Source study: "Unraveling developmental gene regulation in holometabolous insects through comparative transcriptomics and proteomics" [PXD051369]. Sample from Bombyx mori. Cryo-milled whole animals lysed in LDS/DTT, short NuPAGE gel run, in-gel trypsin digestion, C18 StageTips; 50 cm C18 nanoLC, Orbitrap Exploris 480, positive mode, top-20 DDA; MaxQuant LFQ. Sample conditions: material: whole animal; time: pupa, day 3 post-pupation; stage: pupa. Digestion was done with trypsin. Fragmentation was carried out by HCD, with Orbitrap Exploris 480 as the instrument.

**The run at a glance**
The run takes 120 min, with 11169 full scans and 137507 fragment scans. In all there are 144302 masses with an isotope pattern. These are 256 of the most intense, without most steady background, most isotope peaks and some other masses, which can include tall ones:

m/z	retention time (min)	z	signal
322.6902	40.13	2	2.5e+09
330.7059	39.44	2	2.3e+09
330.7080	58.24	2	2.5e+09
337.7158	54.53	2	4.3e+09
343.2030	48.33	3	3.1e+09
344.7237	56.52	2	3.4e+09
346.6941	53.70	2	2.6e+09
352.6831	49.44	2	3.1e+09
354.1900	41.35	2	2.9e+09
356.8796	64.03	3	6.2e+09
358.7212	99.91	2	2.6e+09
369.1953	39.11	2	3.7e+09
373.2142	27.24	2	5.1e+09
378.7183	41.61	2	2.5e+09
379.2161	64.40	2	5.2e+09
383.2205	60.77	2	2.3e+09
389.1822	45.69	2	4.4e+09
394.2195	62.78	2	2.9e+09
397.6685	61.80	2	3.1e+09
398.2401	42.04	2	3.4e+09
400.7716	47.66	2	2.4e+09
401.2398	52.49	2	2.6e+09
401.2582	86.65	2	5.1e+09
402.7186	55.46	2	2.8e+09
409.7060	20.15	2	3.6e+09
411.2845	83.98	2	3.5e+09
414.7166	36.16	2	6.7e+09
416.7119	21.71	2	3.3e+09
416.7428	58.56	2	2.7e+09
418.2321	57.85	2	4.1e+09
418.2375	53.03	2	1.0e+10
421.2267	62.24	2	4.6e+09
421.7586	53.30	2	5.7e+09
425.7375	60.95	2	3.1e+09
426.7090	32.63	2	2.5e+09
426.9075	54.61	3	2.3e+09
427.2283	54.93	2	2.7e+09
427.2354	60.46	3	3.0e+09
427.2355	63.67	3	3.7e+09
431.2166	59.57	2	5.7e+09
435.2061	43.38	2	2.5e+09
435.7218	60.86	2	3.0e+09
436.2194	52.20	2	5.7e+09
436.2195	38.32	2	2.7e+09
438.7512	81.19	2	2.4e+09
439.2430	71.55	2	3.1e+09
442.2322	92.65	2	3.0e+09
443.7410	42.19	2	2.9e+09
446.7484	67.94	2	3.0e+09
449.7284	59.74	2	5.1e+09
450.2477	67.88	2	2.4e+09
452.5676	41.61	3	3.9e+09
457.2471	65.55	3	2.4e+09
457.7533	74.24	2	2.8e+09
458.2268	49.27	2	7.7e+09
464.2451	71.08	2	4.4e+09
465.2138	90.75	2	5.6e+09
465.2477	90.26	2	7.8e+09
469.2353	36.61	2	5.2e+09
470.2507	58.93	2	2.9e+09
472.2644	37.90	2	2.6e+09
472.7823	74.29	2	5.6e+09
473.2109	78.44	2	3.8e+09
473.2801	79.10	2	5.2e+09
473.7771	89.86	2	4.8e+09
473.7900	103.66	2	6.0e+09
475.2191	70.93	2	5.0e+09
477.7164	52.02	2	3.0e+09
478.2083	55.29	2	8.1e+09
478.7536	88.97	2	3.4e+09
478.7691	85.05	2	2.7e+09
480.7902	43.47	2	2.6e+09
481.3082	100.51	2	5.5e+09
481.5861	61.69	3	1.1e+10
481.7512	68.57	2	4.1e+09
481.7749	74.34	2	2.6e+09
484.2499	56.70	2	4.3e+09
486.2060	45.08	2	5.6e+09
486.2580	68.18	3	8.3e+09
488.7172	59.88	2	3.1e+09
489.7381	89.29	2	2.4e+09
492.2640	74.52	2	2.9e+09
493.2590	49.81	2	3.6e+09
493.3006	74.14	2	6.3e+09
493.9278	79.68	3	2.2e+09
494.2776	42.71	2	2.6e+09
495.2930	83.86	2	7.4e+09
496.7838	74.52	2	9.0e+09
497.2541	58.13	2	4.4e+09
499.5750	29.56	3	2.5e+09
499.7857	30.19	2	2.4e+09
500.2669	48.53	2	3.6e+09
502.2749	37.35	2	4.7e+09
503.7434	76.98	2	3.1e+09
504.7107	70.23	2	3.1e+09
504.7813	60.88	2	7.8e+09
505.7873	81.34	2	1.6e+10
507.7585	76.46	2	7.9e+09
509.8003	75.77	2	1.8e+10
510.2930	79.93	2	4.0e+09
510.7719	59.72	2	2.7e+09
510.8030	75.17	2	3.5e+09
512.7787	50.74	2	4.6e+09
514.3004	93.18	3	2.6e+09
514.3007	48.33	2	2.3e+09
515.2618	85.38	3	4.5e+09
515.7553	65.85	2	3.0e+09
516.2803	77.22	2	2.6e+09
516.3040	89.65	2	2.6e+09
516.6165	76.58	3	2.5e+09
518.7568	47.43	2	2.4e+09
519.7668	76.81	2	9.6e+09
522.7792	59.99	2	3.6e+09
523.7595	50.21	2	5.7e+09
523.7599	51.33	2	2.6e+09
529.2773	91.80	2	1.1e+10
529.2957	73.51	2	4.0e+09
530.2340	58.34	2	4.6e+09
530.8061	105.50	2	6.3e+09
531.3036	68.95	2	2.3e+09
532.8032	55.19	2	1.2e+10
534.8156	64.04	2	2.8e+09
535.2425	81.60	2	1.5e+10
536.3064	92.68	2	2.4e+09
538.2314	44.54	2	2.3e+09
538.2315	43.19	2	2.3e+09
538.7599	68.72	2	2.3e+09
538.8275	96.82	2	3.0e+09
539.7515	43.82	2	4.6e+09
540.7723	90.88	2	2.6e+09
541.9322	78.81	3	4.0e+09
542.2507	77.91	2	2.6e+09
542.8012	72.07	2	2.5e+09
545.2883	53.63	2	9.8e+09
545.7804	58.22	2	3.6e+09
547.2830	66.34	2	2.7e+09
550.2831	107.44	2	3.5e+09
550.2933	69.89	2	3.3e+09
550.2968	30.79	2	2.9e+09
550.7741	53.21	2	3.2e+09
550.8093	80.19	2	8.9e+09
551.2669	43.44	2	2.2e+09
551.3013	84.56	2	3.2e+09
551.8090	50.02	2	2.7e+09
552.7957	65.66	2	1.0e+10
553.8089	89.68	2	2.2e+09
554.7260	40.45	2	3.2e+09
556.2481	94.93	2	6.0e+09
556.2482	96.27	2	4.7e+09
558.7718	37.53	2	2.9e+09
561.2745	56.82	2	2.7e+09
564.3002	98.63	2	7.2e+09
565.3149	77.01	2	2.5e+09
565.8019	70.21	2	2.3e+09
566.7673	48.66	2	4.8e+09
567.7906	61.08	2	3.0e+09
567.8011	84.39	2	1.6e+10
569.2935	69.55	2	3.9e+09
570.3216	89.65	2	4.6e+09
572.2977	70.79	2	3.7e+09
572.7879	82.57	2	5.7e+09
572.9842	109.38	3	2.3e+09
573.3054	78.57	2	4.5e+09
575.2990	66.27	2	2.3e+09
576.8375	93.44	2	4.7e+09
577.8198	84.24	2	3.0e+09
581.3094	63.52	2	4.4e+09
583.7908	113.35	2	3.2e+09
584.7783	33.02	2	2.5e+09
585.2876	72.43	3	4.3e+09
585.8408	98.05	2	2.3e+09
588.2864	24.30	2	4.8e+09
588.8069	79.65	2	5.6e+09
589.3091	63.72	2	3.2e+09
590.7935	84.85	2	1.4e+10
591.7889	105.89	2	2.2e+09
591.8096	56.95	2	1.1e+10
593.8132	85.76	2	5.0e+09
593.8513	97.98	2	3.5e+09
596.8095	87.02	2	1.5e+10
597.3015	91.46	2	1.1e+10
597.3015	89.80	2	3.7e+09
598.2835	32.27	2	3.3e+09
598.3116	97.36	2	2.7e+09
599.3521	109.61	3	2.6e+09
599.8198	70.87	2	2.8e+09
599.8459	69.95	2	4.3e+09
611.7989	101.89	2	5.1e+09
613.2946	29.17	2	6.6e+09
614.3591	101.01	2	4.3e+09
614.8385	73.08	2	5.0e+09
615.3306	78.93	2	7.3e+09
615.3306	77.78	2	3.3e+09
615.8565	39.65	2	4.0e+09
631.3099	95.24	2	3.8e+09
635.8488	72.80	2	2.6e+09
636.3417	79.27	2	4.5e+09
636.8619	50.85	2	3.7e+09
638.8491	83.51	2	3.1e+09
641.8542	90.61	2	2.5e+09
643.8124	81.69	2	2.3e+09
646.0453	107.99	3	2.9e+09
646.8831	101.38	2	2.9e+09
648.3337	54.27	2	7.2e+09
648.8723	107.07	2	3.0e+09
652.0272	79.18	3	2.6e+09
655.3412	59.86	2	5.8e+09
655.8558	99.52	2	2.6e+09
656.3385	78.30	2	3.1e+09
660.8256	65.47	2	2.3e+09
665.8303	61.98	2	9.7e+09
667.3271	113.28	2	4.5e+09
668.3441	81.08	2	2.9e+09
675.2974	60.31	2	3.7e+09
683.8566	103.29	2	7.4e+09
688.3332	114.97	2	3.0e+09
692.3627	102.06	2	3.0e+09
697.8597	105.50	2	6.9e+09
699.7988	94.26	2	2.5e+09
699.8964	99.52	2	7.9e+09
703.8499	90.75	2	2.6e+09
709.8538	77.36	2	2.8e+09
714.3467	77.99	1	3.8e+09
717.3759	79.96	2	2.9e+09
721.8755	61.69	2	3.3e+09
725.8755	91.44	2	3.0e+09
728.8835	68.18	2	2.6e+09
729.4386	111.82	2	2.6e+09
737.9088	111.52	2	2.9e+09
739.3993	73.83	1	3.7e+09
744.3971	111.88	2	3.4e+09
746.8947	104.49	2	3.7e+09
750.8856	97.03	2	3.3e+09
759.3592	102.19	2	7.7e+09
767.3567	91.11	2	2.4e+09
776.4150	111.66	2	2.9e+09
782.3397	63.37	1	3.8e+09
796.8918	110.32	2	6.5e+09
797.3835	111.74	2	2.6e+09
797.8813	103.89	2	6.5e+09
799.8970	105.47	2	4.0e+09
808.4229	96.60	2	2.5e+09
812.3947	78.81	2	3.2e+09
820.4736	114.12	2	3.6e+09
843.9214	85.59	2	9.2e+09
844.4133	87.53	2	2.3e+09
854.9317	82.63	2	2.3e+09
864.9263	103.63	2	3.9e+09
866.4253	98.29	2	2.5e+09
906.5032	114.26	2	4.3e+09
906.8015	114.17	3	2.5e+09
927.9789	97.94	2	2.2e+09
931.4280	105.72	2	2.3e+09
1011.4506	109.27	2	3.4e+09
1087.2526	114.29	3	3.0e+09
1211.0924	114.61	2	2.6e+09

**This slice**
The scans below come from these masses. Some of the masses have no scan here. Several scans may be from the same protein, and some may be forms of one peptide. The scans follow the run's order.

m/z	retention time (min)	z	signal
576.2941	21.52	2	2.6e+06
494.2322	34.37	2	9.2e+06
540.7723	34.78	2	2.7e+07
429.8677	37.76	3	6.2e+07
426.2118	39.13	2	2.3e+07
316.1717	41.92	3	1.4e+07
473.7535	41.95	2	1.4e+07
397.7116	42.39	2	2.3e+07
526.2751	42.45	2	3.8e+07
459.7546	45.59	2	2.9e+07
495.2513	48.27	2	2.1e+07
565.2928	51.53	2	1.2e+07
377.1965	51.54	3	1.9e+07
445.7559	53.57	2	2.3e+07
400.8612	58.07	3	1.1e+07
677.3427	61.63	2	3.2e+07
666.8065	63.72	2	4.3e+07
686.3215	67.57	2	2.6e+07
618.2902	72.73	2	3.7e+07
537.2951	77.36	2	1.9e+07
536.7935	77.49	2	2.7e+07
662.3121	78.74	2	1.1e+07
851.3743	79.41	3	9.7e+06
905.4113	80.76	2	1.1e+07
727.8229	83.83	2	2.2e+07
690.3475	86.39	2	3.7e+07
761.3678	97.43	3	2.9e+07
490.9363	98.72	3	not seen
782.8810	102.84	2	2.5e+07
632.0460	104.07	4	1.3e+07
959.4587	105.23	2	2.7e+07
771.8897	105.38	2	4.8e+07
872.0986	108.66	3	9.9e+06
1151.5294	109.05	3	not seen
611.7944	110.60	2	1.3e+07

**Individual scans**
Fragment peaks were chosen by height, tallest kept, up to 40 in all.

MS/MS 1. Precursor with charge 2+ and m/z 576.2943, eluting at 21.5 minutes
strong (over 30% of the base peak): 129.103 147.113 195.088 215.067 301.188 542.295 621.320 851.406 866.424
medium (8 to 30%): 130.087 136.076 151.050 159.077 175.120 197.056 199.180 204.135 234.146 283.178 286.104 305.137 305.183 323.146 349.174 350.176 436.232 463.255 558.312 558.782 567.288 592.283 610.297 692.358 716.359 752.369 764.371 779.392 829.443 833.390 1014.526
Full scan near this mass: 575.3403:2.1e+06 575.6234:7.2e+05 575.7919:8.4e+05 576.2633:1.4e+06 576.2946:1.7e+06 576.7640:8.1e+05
Matches:
1) HGQISSPGSPGK	99%
From: Cubilin (A0A8R2R269)
Fragment ions: 129.10 [y_1-H2O], 130.09 [y_1-NH3], 147.11 [y_1], 195.09 [b_2], 204.14 [y_2], 283.18 [y_3-H2O], 301.19 [y_3], 305.14 [b_3-H2O], 323.15 [b_3], 436.23 [b_4], 542.30 [y_6], 567.29 [prec-H2O++], 592.28 [b_6-H2O], 610.30 [b_6], 716.36 [y_8], 764.37 [b_8], 829.44 [y_9], 833.39 [b_9-H2O], 851.41 [b_9], 1014.53 [y_11]

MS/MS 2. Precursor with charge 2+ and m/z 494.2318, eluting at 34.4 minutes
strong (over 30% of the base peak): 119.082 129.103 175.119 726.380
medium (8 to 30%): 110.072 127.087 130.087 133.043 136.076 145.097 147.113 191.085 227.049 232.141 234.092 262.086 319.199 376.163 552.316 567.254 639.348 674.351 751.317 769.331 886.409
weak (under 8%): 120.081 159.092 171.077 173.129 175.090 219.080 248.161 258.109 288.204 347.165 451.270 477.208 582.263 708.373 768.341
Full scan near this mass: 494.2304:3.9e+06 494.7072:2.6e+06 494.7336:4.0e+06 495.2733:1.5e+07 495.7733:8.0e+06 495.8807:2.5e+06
Matches:
1) TC[Carbamidomethyl]SSTYLR	99%
From: Cubilin (A0A8R2R269)
Fragment ions: 133.04 [imm. C(cam)], 136.08 [imm. Y], 175.12 [y_1], 234.09 [a_2], 262.09 [b_2], 288.20 [y_2], 451.27 [y_3], 552.32 [y_4], 639.35 [y_5], 708.37 [y_6-H2O], 726.38 [y_6], 886.41 [y_7]

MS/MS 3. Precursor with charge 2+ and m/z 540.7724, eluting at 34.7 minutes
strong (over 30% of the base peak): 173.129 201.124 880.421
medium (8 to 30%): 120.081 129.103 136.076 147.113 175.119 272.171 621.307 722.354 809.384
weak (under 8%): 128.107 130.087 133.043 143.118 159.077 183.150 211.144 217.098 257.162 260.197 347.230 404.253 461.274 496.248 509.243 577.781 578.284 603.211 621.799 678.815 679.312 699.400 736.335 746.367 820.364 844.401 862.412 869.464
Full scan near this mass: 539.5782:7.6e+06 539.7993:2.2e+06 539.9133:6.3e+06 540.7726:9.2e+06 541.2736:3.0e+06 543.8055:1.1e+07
Matches:
1) SIASTC[Carbamidomethyl]GGSIK	99%
From: Cubilin (A0A8R2R269)
Fragment ions: 129.10 [y_1-H2O], 130.09 [y_1-NH3], 133.04 [imm. C(cam)], 147.11 [y_1], 159.08 [internal AS], 173.13 [a_2], 201.12 [b_2], 260.20 [y_2], 347.23 [y_3], 404.25 [y_4], 461.27 [y_5], 621.31 [y_6], 722.35 [y_7], 809.38 [y_8], 862.41 [y_9-H2O], 880.42 [y_9]

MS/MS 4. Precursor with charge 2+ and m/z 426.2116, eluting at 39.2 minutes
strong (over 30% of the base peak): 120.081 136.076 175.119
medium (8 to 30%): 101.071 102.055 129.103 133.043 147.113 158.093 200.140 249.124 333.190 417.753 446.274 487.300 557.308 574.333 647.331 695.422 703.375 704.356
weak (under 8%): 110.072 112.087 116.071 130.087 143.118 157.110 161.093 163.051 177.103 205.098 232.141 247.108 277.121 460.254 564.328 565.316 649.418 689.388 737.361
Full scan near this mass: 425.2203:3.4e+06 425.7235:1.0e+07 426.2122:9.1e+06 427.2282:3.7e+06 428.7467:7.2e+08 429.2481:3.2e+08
Matches:
1) FGC[Carbamidomethyl]GGVVR	75%
From: Cubilin (A0A8R2R269), if the peptide is right
Fragment ions: 112.09 [imm. R-NH3], 120.08 [imm. F], 133.04 [imm. C(cam)], 157.11 [y_1-H2O], 158.09 [y_1-NH3], 175.12 [y_1], 177.10 [a_2], 205.10 [b_2], 487.30 [y_5], 647.33 [y_6], 704.36 [y_7]
Probable co-eluting peptide: FEQLSAR (2+), giving 277.12 [b_2], 333.19 [y_3], 446.27 [y_4], 574.33 [y_5], 703.38 [y_6]

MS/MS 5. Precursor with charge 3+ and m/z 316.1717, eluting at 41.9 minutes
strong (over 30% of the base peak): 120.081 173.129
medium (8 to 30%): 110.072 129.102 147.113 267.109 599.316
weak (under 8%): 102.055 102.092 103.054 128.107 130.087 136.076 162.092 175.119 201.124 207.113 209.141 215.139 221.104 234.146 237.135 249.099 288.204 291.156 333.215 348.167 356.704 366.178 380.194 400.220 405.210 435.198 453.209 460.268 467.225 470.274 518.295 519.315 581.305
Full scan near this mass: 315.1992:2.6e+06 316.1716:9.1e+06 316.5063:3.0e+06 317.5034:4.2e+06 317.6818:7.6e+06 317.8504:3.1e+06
Matches:
1) FSIEHVSK	99%
From: Cubilin (A0A8R2R269)
Fragment ions: 102.06 [imm. E], 110.07 [imm. H], 120.08 [imm. F], 129.10 [y_1-H2O], 130.09 [y_1-NH3], 147.11 [y_1], 173.13 [internal SI-CO], 201.12 [internal SI], 207.11 [a_2], 209.14 [internal HV-CO], 234.15 [y_2], 237.14 [internal HV], 249.10 [internal EH-H2O], 267.11 [internal EH], 291.16 [y_5-H2O++], 333.22 [y_3], 348.17 [internal EHV-H2O], 356.70 [y_6++], 366.18 [internal EHV], 380.19 [internal IEH], 400.22 [y_7++], 453.21 [internal EHVS], 467.23 [internal SIEH], 470.27 [y_4], 581.31 [y_5-H2O], 599.32 [y_5]

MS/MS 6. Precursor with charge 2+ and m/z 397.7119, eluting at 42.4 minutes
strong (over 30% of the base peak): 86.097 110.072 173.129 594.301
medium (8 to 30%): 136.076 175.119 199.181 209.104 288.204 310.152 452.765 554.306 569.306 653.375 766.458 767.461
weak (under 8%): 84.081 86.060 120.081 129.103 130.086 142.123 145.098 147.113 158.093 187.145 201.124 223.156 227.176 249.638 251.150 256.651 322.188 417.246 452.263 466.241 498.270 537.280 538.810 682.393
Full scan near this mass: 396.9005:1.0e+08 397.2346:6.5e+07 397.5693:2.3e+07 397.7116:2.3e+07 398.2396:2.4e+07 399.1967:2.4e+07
Matches:
1) SLGASGFR	99%
From: Cubilin (A0A8R2R269)
Fragment ions: 86.10 [imm. L/I], 120.08 [imm. F], 158.09 [y_1-NH3], 173.13 [a_2], 175.12 [y_1], 201.12 [b_2], 322.19 [y_2], 466.24 [y_4], 537.28 [y_5], 594.30 [y_6]
Probable co-eluting peptide: ITAHLVHELR (3+), giving 288.20 [y_2], 417.25 [y_3], 554.31 [y_4], 653.38 [y_5], 766.46 [y_6]

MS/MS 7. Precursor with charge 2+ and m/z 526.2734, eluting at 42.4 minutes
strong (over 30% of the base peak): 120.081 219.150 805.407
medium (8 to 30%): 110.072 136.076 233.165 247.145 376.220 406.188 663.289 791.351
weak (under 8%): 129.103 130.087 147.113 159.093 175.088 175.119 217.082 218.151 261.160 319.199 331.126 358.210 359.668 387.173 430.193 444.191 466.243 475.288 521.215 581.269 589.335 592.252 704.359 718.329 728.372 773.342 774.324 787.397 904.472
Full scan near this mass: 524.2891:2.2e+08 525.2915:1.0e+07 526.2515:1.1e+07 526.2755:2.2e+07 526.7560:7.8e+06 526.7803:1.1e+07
Matches:
1) FVTDNVGTAK	99%
From: Cubilin (A0A8R2R269)
Fragment ions: 120.08 [imm. F], 129.10 [y_1-H2O], 130.09 [y_1-NH3], 147.11 [y_1], 217.08 [internal TD], 218.15 [y_2], 219.15 [a_2], 247.15 [b_2], 319.20 [y_3], 331.13 [internal TDN], 358.21 [y_4-H2O], 376.22 [y_4], 430.19 [internal VTDN], 475.29 [y_5], 589.34 [y_6], 704.36 [y_7], 787.40 [y_8-H2O], 805.41 [y_8], 904.47 [y_9]

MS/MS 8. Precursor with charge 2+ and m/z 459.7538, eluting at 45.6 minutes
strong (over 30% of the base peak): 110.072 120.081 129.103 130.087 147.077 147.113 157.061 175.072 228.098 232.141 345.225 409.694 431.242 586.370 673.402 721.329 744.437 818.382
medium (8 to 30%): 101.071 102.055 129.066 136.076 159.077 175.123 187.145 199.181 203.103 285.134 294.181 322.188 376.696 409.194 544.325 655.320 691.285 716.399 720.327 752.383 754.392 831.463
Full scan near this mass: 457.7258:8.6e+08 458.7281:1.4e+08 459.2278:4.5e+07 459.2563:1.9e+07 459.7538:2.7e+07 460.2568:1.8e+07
Matches:
1) SSASQLLGR	99%
From: Cubilin (A0A8R2R269)
Fragment ions: 101.07 [imm. Q], 147.08 [a_2], 157.06 [b_2-H2O], 175.07 [b_2], 228.10 [b_3-H2O], 232.14 [y_2], 345.23 [y_3], 586.37 [y_5], 673.40 [y_6], 744.44 [y_7], 831.46 [y_8]

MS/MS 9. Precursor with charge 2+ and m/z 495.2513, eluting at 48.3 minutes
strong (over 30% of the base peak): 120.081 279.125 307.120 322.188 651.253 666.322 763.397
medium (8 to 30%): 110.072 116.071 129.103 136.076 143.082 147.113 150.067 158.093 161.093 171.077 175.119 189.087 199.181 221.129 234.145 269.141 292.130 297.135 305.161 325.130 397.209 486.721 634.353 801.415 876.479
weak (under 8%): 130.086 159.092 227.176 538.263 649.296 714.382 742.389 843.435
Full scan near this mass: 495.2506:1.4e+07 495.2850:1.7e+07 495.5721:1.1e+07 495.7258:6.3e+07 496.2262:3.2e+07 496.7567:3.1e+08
Matches:
1) STSGFIYSK	99%
From: Cubilin (A0A8R2R269)
Fragment ions: 120.08 [imm. F], 129.10 [y_1-H2O], 130.09 [y_1-NH3], 136.08 [imm. Y], 147.11 [y_1], 161.09 [a_2], 171.08 [b_2-H2O], 189.09 [b_2], 234.15 [y_2], 292.13 [internal SGF], 397.21 [y_3], 714.38 [y_6], 801.42 [y_7]

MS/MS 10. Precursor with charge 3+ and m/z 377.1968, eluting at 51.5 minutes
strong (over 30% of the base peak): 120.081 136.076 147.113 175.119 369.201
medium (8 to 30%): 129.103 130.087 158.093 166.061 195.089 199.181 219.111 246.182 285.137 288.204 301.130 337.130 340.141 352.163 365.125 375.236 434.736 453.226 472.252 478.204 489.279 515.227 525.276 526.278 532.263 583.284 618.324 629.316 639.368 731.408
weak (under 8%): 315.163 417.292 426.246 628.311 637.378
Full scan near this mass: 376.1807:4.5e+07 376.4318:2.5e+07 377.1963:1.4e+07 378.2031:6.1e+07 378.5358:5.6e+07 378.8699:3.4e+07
Matches:
1) NFHLENSLR	99%
From: Cubilin (A0A8R2R269)
Fragment ions: 120.08 [imm. F], 158.09 [y_1-NH3], 175.12 [y_1], 288.20 [y_2], 375.24 [y_3], 434.74 [y_7++], 472.25 [y_4-NH3], 489.28 [y_4], 618.32 [y_5], 731.41 [y_6]
Probable co-eluting peptide: LYHVDMNPYGHR (4+), giving 369.20 [y_3], 532.26 [y_4], 628.31 [b_5], 629.32 [y_5]

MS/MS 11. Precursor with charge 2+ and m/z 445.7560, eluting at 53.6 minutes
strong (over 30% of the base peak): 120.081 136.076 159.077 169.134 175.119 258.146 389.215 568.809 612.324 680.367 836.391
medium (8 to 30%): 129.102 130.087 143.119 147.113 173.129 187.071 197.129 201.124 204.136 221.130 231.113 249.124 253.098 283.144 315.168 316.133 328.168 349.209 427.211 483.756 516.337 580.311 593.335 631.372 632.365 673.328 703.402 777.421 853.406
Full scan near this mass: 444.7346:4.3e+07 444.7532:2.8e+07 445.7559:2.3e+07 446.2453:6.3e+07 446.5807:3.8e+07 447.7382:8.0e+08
Matches:
1) IPSMITTK	99%
From: Cubilin (A0A8R2R269)
Fragment ions: 129.10 [y_1-H2O], 130.09 [y_1-NH3], 147.11 [y_1], 349.21 [y_3], 389.22 [y_7++], 593.34 [y_5], 680.37 [y_6], 777.42 [y_7]

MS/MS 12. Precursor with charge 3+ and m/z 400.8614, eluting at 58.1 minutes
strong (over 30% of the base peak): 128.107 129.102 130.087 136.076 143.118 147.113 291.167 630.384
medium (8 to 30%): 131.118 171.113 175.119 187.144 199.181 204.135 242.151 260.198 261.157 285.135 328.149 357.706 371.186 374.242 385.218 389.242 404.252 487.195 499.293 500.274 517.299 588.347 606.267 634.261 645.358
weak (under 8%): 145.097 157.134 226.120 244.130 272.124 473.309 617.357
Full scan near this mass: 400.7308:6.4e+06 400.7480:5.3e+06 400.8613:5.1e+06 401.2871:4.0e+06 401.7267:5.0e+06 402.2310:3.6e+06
Matches:
1) FHSDFYLSGK	99%
From: Cubilin (A0A8R2R269)
Fragment ions: 129.10 [y_1-H2O], 130.09 [y_1-NH3], 136.08 [imm. Y], 147.11 [y_1], 204.14 [y_2], 285.14 [b_2], 291.17 [y_3], 404.25 [y_4], 487.20 [b_4], 606.27 [a_5], 634.26 [b_5]

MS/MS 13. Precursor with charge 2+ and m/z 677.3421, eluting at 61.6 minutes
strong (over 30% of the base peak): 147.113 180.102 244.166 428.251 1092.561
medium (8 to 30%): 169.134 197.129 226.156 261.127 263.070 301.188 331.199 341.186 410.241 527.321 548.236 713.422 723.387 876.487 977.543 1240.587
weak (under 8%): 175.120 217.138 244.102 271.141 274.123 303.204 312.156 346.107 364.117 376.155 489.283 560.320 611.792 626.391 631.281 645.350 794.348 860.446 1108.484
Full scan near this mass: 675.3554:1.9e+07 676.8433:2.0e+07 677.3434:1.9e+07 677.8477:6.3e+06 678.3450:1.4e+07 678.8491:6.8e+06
Matches:
1) LC[Carbamidomethyl]EYVISTSPGK	85%
From: Cubilin (A0A8R2R269)
Fragment ions: 147.11 [y_1], 274.12 [b_2], 301.19 [y_3], 611.79 [y_11-H2O++], 1240.59 [y_11]

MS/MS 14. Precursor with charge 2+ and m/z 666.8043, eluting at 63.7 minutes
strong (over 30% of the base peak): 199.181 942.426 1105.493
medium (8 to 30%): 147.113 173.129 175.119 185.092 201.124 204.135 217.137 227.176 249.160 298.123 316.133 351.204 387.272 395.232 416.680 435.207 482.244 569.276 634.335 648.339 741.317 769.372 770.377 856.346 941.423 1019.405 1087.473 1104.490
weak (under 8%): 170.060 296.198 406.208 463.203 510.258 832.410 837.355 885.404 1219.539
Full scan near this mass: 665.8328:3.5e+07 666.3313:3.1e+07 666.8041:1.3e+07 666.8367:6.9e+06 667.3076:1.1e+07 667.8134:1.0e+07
Matches:
1) LSIYDGYDSSGR	90%
From: Cubilin (A0A8R2R269)
Fragment ions: 173.13 [a_2], 175.12 [y_1], 201.12 [b_2], 296.20 [b_3-H2O], 406.21 [y_4], 741.32 [y_7], 856.35 [y_8], 1019.41 [y_9], 1219.54 [y_11]
Probable co-eluting peptide: IIYGDSTADTFK (2+), giving 147.11 [y_1], 227.18 [b_2], 395.23 [y_3], 510.26 [y_4], 769.37 [y_7], 941.42 [y_9], 1104.49 [y_10]

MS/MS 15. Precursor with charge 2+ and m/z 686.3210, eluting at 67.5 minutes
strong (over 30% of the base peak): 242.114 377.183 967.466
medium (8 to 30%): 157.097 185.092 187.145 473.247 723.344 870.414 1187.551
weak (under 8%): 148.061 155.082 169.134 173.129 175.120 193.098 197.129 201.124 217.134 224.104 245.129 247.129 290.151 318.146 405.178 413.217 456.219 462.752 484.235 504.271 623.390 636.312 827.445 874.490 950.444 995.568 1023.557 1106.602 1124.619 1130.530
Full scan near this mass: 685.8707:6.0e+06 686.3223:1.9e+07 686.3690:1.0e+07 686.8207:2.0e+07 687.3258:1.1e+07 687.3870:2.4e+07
Matches:
1) SPGYPFSYPSNR	99%
From: Cubilin (A0A8R2R269)
Fragment ions: 155.08 [internal PG], 157.10 [a_2], 175.12 [y_1], 185.09 [b_2], 217.13 [internal PF-CO], 224.10 [b_3-H2O], 242.11 [b_3], 245.13 [internal PF], 318.15 [internal PGY], 377.18 [a_4], 405.18 [b_4], 456.22 [y_4-NH3], 473.25 [y_4], 484.24 [y_8++], 636.31 [y_5], 723.34 [y_6], 870.41 [y_7], 950.44 [y_8-NH3], 967.47 [y_8], 1130.53 [y_9], 1187.55 [y_10]

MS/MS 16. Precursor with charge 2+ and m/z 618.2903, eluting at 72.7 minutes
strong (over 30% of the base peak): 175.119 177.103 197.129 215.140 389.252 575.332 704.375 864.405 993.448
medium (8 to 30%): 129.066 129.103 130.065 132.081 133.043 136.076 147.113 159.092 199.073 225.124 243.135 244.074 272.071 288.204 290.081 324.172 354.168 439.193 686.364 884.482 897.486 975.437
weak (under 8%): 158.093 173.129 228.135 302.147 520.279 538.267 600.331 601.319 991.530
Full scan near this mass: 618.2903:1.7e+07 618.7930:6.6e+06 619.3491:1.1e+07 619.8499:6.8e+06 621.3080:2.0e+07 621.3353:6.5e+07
Matches:
1) ELEC[Carbamidomethyl]EWTIR	99%
From: Cubilin (A0A8R2R269)
Fragment ions: 133.04 [imm. C(cam)], 158.09 [y_1-NH3], 159.09 [imm. W], 175.12 [y_1], 215.14 [a_2], 225.12 [b_2-H2O], 243.14 [b_2], 272.07 [internal EC[Carbamidomethyl]-H2O], 288.20 [y_2], 290.08 [internal EC[Carbamidomethyl]], 354.17 [b_3-H2O], 389.25 [y_3], 575.33 [y_4], 686.36 [y_5-H2O], 704.38 [y_5], 864.41 [y_6], 975.44 [y_7-H2O], 993.45 [y_7]

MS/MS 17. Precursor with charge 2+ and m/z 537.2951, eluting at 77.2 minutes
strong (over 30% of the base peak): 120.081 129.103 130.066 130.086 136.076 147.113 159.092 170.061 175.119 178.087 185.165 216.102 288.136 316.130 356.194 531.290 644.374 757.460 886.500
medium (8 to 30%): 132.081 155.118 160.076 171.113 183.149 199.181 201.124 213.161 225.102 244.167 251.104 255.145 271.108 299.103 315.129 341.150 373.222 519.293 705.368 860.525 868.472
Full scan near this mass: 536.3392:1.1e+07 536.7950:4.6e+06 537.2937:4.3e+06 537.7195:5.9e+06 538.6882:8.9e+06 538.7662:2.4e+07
Matches:
1) WEIIGTPTR isolated at M+1	99%
From: Cubilin (A0A8R2R269)
Fragment ions: 159.09 [imm. W], 175.12 [y_1], 288.14 [a_2], 316.13 [b_2], 356.19 [y_3-NH3], 373.22 [y_3], 531.29 [y_5], 644.37 [y_6], 757.46 [y_7], 886.50 [y_8]

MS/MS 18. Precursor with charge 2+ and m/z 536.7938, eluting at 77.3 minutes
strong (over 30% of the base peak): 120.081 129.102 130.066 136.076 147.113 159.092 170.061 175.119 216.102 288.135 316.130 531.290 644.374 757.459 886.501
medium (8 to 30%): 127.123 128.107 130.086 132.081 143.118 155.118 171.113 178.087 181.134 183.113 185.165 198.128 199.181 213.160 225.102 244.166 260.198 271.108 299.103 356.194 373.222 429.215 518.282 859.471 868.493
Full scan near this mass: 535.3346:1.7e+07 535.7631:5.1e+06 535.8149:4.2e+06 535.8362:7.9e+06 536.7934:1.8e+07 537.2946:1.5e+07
Matches:
1) WEIIGTPTR	99%
From: Cubilin (A0A8R2R269)
Fragment ions: 143.12 [internal IG-CO], 159.09 [imm. W], 171.11 [internal IG], 175.12 [y_1], 288.14 [a_2], 316.13 [b_2], 356.19 [y_3-NH3], 373.22 [y_3], 429.22 [b_3], 531.29 [y_5], 644.37 [y_6], 757.46 [y_7], 868.49 [y_8-H2O], 886.50 [y_8]

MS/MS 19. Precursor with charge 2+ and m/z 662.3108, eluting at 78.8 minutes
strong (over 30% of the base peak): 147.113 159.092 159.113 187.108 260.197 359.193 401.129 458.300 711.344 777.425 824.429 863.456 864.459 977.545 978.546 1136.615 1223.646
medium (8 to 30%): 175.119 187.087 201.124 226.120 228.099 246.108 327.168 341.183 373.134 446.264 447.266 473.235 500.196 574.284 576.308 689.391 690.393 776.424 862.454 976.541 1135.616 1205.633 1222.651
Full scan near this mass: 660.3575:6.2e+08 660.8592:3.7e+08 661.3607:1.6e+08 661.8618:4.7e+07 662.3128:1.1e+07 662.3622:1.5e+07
Matches:
1) C[Pyro-carbamidomethyl]AWVIHTNPDK	70%
From: Cubilin (A0A8R2R269), if the peptide is right
Fragment ions: 147.11 [y_1], 159.09 [imm. W], 341.18 [y_3-H2O], 359.19 [y_3], 373.13 [a_3], 401.13 [b_3], 473.24 [y_4], 500.20 [b_4], 574.28 [y_5], 711.34 [y_6], 824.43 [y_7]

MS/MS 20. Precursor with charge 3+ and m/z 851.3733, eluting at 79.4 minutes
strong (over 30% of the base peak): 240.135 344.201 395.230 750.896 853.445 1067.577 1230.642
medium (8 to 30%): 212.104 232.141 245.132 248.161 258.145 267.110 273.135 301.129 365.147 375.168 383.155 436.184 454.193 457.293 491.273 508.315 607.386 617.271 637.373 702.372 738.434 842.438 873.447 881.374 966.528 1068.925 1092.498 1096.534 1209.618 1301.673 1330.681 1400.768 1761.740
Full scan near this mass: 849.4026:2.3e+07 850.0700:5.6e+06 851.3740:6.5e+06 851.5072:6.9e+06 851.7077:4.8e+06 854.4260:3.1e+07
Matches:
1) GSIASPNYPNNYHDFQEC[Carbamidomethyl]FYK isolated at M+1	60%
From: Cubilin (A0A8R2R269), if the peptide is right
Fragment ions: 240.14 [b_3-H2O], 258.15 [b_3], 365.15 [y_5-NH3++], 617.27 [y_4], 881.37 [y_13++], 1761.74 [y_13]

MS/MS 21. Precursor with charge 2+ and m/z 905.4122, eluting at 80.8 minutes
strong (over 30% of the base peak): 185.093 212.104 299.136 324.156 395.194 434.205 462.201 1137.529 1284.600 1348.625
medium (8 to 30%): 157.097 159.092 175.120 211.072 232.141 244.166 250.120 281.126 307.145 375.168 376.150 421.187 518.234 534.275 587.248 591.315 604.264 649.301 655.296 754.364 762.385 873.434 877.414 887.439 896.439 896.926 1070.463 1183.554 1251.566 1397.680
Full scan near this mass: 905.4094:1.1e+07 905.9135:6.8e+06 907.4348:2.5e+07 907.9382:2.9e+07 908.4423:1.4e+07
Matches:
1) SPNYPNPYDIDLNC[Carbamidomethyl]K	99%
From: Cubilin (A0A8R2R269)
Fragment ions: 157.10 [a_2], 185.09 [b_2], 212.10 [internal PN], 281.13 [b_3-H2O], 299.14 [b_3], 307.15 [y_2], 375.17 [internal PNY], 376.15 [internal PYD], 421.19 [y_3], 434.21 [a_4], 462.20 [b_4], 534.28 [y_4], 587.25 [internal PNPYD], 604.26 [internal PYDID], 649.30 [y_5], 762.39 [y_6], 877.41 [y_7], 1137.53 [y_9], 1251.57 [y_10], 1348.63 [y_11]

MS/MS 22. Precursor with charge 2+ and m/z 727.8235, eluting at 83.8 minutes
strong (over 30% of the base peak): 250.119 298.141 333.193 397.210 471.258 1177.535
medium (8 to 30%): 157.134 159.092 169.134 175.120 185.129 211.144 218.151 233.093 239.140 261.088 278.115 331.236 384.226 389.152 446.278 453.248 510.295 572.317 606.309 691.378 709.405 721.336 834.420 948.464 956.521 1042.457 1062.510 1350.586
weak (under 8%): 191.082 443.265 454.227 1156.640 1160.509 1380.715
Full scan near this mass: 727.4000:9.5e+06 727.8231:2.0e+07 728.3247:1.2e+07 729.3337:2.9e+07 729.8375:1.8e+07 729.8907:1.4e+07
Matches:
1) NYDNNLDC[Carbamidomethyl]LWK	99%
From: Cubilin (A0A8R2R269)
Fragment ions: 159.09 [imm. W], 250.12 [a_2], 261.09 [b_2-NH3], 278.12 [b_2], 333.19 [y_2], 389.15 [internal LDC[Carbamidomethyl]], 446.28 [y_3], 606.31 [y_4], 721.34 [y_5], 834.42 [y_6], 948.46 [y_7], 1062.51 [y_8], 1160.51 [y_9-NH3], 1177.54 [y_9]

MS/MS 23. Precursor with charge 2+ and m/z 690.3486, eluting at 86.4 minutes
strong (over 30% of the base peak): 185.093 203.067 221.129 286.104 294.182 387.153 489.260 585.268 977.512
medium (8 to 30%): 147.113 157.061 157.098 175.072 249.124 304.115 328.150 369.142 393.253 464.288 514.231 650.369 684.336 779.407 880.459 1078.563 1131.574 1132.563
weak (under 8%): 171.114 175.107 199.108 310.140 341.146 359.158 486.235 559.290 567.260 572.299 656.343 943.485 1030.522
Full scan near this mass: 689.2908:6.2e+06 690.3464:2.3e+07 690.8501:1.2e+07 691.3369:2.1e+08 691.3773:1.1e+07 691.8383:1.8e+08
Matches:
1) TFTSSTNSLFFK	90%
From: Cubilin (A0A8R2R269)
Fragment ions: 147.11 [y_1], 221.13 [a_2], 249.12 [b_2], 294.18 [y_2], 943.49 [y_8], 1030.52 [y_9], 1131.57 [y_10]
Probable co-eluting peptide: SDTTPTEWAVFK (2+), giving 203.07 [b_2], 304.12 [b_3], 393.25 [y_3], 464.29 [y_4], 650.37 [y_5], 779.41 [y_6], 880.46 [y_7], 977.51 [y_8], 1078.56 [y_9]

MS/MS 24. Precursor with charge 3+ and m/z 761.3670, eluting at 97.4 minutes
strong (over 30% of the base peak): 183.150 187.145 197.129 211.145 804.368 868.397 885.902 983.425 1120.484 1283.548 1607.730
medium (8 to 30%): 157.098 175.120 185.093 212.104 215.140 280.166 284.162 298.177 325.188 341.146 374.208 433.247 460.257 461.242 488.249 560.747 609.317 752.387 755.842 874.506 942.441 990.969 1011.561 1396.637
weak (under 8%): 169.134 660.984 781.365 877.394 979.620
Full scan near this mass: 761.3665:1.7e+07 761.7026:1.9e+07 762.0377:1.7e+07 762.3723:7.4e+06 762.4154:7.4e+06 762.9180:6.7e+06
Matches:
1) ITSPLYPNLYHDSGDFTWR	99%
From: Cubilin (A0A8R2R269)
Fragment ions: 157.10 [internal SP-CO], 175.12 [y_1], 183.15 [internal PL-CO], 185.09 [internal SP], 187.15 [a_2], 197.13 [b_2-H2O], 211.15 [internal PL], 212.10 [internal PN], 215.14 [b_2], 280.17 [internal SPL-H2O], 284.16 [b_3-H2O], 298.18 [internal SPL], 325.19 [internal PNL], 374.21 [internal PLY], 461.24 [internal SPLY], 488.25 [internal LYPN], 560.75 [y_9++], 609.32 [y_4], 660.98 [y_16+++], 755.84 [y_12++], 781.37 [y_6], 804.37 [y_13++], 868.40 [y_7], 877.39 [y_14-NH3++], 885.90 [y_14++], 942.44 [y_15++], 983.43 [y_8], 990.97 [y_16++], 1120.48 [y_9], 1283.55 [y_10], 1396.64 [y_11], 1607.73 [y_13]

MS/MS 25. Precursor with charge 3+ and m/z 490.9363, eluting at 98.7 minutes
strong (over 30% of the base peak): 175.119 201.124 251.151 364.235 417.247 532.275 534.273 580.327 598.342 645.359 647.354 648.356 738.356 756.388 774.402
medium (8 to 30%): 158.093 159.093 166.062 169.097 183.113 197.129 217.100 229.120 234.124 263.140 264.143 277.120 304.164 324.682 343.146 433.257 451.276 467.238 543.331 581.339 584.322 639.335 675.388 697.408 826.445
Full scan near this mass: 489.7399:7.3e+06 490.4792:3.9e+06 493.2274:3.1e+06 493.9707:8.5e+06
Matches:
1) IHISFVELDLER	99%
From: Cubilin (A0A8R2R269)
Fragment ions: 158.09 [y_1-NH3], 175.12 [y_1], 183.11 [internal IS-H2O], 201.12 [internal IS], 229.12 [internal VE], 251.15 [b_2], 304.16 [y_2], 364.24 [b_3], 417.25 [y_3], 433.26 [b_4-H2O], 532.28 [y_4], 580.33 [b_5-H2O], 584.32 [b_10++], 598.34 [b_5], 645.36 [y_5], 697.41 [b_6], 756.39 [y_6-H2O], 774.40 [y_6], 826.45 [b_7]

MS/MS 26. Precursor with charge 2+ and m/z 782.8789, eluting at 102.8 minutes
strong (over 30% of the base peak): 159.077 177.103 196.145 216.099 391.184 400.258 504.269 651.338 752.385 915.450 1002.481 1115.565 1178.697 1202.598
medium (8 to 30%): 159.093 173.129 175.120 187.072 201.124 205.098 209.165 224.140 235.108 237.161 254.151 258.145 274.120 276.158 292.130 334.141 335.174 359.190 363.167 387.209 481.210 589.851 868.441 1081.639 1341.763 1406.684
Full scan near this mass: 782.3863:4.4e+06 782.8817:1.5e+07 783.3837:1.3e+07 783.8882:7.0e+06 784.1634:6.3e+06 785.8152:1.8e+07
Matches:
1) SAGFSLSYTFLDEK	99%
From: Cubilin (A0A8R2R269)
Fragment ions: 159.08 [b_2], 173.13 [internal SL-CO], 177.10 [internal GF-CO], 201.12 [internal SL], 205.10 [internal GF], 216.10 [b_3], 235.11 [internal FS], 258.15 [y_2-H2O], 274.12 [internal GFS-H2O], 276.16 [y_2], 292.13 [internal GFS], 335.17 [a_4], 363.17 [b_4], 391.18 [y_3], 504.27 [y_4], 651.34 [y_5], 752.39 [y_6], 915.45 [y_7], 1002.48 [y_8], 1115.57 [y_9], 1202.60 [y_10], 1406.68 [y_12]

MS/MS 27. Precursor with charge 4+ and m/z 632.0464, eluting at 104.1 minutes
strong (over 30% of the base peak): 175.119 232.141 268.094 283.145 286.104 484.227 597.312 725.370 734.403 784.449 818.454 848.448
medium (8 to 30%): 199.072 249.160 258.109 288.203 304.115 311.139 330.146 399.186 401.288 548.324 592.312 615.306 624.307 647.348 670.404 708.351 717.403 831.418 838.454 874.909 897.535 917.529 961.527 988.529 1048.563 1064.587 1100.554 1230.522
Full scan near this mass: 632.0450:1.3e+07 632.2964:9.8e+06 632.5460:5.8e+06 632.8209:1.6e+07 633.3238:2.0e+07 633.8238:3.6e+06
Matches:
1) FYLESHPDC[Carbamidomethyl]LYDFLQIHDGR	90%
From: Cubilin (A0A8R2R269)
Fragment ions: 175.12 [y_1], 232.14 [y_2], 283.15 [a_2], 311.14 [b_2], 484.23 [y_4], 597.31 [y_5], 725.37 [y_6], 838.45 [y_7], 874.91 [y_14++], 1100.55 [y_9]

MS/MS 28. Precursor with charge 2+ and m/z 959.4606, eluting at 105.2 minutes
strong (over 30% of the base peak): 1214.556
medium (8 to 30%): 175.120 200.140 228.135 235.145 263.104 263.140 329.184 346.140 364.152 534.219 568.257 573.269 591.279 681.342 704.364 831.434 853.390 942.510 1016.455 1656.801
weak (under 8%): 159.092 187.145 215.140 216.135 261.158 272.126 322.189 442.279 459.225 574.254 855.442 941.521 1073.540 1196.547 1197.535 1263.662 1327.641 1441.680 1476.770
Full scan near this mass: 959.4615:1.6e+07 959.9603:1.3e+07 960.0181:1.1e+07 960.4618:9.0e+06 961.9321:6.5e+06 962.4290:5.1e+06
Matches:
1) FDTLNIPTYGDIC[Carbamidomethyl]FNK	99%
From: Cubilin (A0A8R2R269)
Fragment ions: 187.15 [internal TL-CO], 200.14 [internal LN-CO], 215.14 [internal TL], 228.14 [internal LN], 261.16 [y_2], 263.10 [b_2], 329.18 [internal TLN], 346.14 [b_3-H2O], 364.15 [b_3], 459.23 [b_4-H2O], 534.22 [internal PTYGD], 568.26 [y_4], 573.27 [b_5-H2O], 574.25 [b_5-NH3], 591.28 [b_5], 681.34 [y_5], 704.36 [b_6], 853.39 [y_7], 1016.46 [y_8], 1196.55 [y_10-H2O], 1197.54 [y_10-NH3], 1214.56 [y_10], 1327.64 [y_11], 1441.68 [y_12]

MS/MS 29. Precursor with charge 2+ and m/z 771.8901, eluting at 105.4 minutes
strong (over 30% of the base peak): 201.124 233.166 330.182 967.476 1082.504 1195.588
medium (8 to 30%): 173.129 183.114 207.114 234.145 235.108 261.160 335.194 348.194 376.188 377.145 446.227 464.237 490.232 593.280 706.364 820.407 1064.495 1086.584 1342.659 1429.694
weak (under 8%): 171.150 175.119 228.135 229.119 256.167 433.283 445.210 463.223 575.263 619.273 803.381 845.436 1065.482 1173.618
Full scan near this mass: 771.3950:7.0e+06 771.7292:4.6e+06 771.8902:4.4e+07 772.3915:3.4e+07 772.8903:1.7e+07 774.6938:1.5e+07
Matches:
1) ISFIDFNLEETSK	99%
From: Cubilin (A0A8R2R269)
Fragment ions: 173.13 [a_2], 183.11 [b_2-H2O], 201.12 [b_2], 207.11 [internal SF-CO], 228.14 [internal NL], 229.12 [internal ID], 233.17 [internal FI-CO], 234.15 [y_2], 235.11 [internal SF], 261.16 [internal FI], 330.18 [b_3-H2O], 335.19 [y_3], 348.19 [b_3], 376.19 [internal FID], 377.15 [internal DFN], 446.23 [y_4-H2O], 463.22 [internal SFID], 464.24 [y_4], 490.23 [internal IDFN], 593.28 [y_5], 706.36 [y_6], 803.38 [y_7-NH3], 820.41 [y_7], 967.48 [y_8], 1064.50 [y_9-H2O], 1065.48 [y_9-NH3], 1082.50 [y_9], 1195.59 [y_10], 1342.66 [y_11], 1429.69 [y_12]

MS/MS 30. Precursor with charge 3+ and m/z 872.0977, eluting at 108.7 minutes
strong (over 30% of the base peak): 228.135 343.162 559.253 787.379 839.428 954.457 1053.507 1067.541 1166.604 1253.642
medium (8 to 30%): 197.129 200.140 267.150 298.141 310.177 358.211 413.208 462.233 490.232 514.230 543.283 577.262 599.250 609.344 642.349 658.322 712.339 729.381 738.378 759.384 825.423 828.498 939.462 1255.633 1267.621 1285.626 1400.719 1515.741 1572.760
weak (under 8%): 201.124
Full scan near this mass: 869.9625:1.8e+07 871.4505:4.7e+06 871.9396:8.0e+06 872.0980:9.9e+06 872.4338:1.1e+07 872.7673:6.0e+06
Matches:
1) DKGEIVSPSLDGSYLNNLLC[Carbamidomethyl]EYK	99%
From: Cubilin (A0A8R2R269)
Fragment ions: 310.18 [y_2], 413.21 [y_6++], 543.28 [b_5], 599.25 [y_4], 642.35 [b_6], 712.34 [y_5], 729.38 [b_7], 825.42 [y_6], 939.46 [y_7], 1053.51 [y_8], 1166.60 [y_9], 1267.62 [b_13-H2O], 1285.63 [b_13]

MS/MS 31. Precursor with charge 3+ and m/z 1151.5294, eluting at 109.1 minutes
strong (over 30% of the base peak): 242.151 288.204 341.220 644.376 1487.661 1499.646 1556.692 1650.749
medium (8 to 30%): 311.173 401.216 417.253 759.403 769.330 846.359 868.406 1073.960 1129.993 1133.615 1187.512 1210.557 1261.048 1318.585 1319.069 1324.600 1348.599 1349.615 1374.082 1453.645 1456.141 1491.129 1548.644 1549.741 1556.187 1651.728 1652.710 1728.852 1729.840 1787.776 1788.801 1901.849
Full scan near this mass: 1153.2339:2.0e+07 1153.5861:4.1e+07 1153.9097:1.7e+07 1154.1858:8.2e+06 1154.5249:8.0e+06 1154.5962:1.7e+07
Matches:
1) VIQLSFQDFDIEDNHYYNC[Carbamidomethyl]QYDNLEIR isolated at M+1	99%
From: Cubilin (A0A8R2R269)
Fragment ions: 242.15 [internal IQ], 288.20 [y_2], 341.22 [b_3], 417.25 [y_3], 644.38 [y_5], 759.40 [y_6], 1129.99 [y_17++], 1187.51 [y_18++], 1210.56 [y_9], 1261.05 [y_19++], 1324.60 [y_10], 1374.08 [y_21-NH3++], 1456.14 [y_22++], 1487.66 [y_11], 1491.13 [y_23-NH3++], 1499.65 [y_23++], 1556.19 [y_24++], 1556.69 [y_24++ 13C], 1650.75 [y_12], 1787.78 [y_13], 1901.85 [y_14]

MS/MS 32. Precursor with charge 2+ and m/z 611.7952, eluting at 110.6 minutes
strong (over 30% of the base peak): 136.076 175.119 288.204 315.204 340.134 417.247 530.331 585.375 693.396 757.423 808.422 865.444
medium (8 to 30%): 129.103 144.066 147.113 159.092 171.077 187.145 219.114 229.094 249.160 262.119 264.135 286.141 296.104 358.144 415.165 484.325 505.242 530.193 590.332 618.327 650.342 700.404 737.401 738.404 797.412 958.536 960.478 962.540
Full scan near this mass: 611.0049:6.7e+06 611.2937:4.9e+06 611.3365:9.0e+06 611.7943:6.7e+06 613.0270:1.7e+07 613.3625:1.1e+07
Matches:
1) C[Pyro-carbamidomethyl]TLGDYLELR	70%
From: Cubilin (A0A8R2R269), if the peptide is right
Fragment ions: 136.08 [imm. Y], 175.12 [y_1], 286.14 [internal LGD], 288.20 [y_2], 340.13 [b_3-H2O], 358.14 [b_3], 415.17 [b_4], 417.25 [y_3], 530.19 [b_5], 530.33 [y_4], 693.40 [y_5], 808.42 [y_6], 865.44 [y_7]

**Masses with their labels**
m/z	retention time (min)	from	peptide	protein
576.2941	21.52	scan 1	HGQISSPGSPGK	Cubilin (A0A8R2R269)
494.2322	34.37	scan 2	TC[Carbamidomethyl]SSTYLR	Cubilin (A0A8R2R269)
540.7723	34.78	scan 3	SIASTC[Carbamidomethyl]GGSIK	Cubilin (A0A8R2R269)
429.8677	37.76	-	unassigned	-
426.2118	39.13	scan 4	FGC[Carbamidomethyl]GGVVR (uncertain)	Cubilin (A0A8R2R269), if the peptide is right
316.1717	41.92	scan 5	FSIEHVSK	Cubilin (A0A8R2R269)
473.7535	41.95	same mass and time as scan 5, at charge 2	FSIEHVSK	Cubilin (A0A8R2R269)
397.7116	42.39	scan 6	SLGASGFR	Cubilin (A0A8R2R269)
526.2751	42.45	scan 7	FVTDNVGTAK	Cubilin (A0A8R2R269)
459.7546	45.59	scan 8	SSASQLLGR	Cubilin (A0A8R2R269)
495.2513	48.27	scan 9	STSGFIYSK	Cubilin (A0A8R2R269)
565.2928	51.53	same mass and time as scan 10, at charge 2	NFHLENSLR	Cubilin (A0A8R2R269)
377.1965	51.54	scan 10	NFHLENSLR	Cubilin (A0A8R2R269)
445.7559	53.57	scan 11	IPSMITTK	Cubilin (A0A8R2R269)
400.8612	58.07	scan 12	FHSDFYLSGK	Cubilin (A0A8R2R269)
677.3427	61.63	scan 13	LC[Carbamidomethyl]EYVISTSPGK	Cubilin (A0A8R2R269)
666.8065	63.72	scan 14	LSIYDGYDSSGR	Cubilin (A0A8R2R269)
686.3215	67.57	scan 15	SPGYPFSYPSNR	Cubilin (A0A8R2R269)
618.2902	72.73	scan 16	ELEC[Carbamidomethyl]EWTIR	Cubilin (A0A8R2R269)
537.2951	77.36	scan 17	WEIIGTPTR isolated at M+1	Cubilin (A0A8R2R269)
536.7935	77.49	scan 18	WEIIGTPTR	Cubilin (A0A8R2R269)
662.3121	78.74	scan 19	C[Pyro-carbamidomethyl]AWVIHTNPDK (uncertain)	Cubilin (A0A8R2R269), if the peptide is right
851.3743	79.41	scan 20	GSIASPNYPNNYHDFQEC[Carbamidomethyl]FYK isolated at M+1 (uncertain)	Cubilin (A0A8R2R269), if the peptide is right
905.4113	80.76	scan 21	SPNYPNPYDIDLNC[Carbamidomethyl]K	Cubilin (A0A8R2R269)
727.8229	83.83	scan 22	NYDNNLDC[Carbamidomethyl]LWK	Cubilin (A0A8R2R269)
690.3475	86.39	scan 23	TFTSSTNSLFFK	Cubilin (A0A8R2R269)
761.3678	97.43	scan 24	ITSPLYPNLYHDSGDFTWR	Cubilin (A0A8R2R269)
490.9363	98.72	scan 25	IHISFVELDLER	Cubilin (A0A8R2R269)
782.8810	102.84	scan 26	SAGFSLSYTFLDEK	Cubilin (A0A8R2R269)
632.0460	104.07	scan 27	FYLESHPDC[Carbamidomethyl]LYDFLQIHDGR	Cubilin (A0A8R2R269)
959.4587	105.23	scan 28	FDTLNIPTYGDIC[Carbamidomethyl]FNK	Cubilin (A0A8R2R269)
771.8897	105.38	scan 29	ISFIDFNLEETSK	Cubilin (A0A8R2R269)
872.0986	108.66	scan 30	DKGEIVSPSLDGSYLNNLLC[Carbamidomethyl]EYK	Cubilin (A0A8R2R269)
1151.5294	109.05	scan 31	VIQLSFQDFDIEDNHYYNC[Carbamidomethyl]QYDNLEIR isolated at M+1	Cubilin (A0A8R2R269)
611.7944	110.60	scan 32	C[Pyro-carbamidomethyl]TLGDYLELR (uncertain)	Cubilin (A0A8R2R269), if the peptide is right

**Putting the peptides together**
- Scans 1, 2, 3, 5, 6, 7, 8, 9, 10, 11, 12, 13, 14, 15, 16, 17, 18, 21, 22, 23, 24, 25, 26, 27, 28, 29, 30 and 31: 27 peptides of Cubilin (A0A8R2R269). These scans cover residues 538-566, 620-631, 737-759, 774-782, 812-823, 829-836, 856-906, 1009-1016, 1067-1080, 1180-1189, 1240-1251, 1408-1415, 1464-1472, 1551-1570, 1575-1585, 1656-1665, 1731-1738, 1919-1937, 1950-1977, 2054-2068, 2081-2093 and 2429-2437 of its 3726 residues. Scans 4, 19, 20 and 32 may belong here too.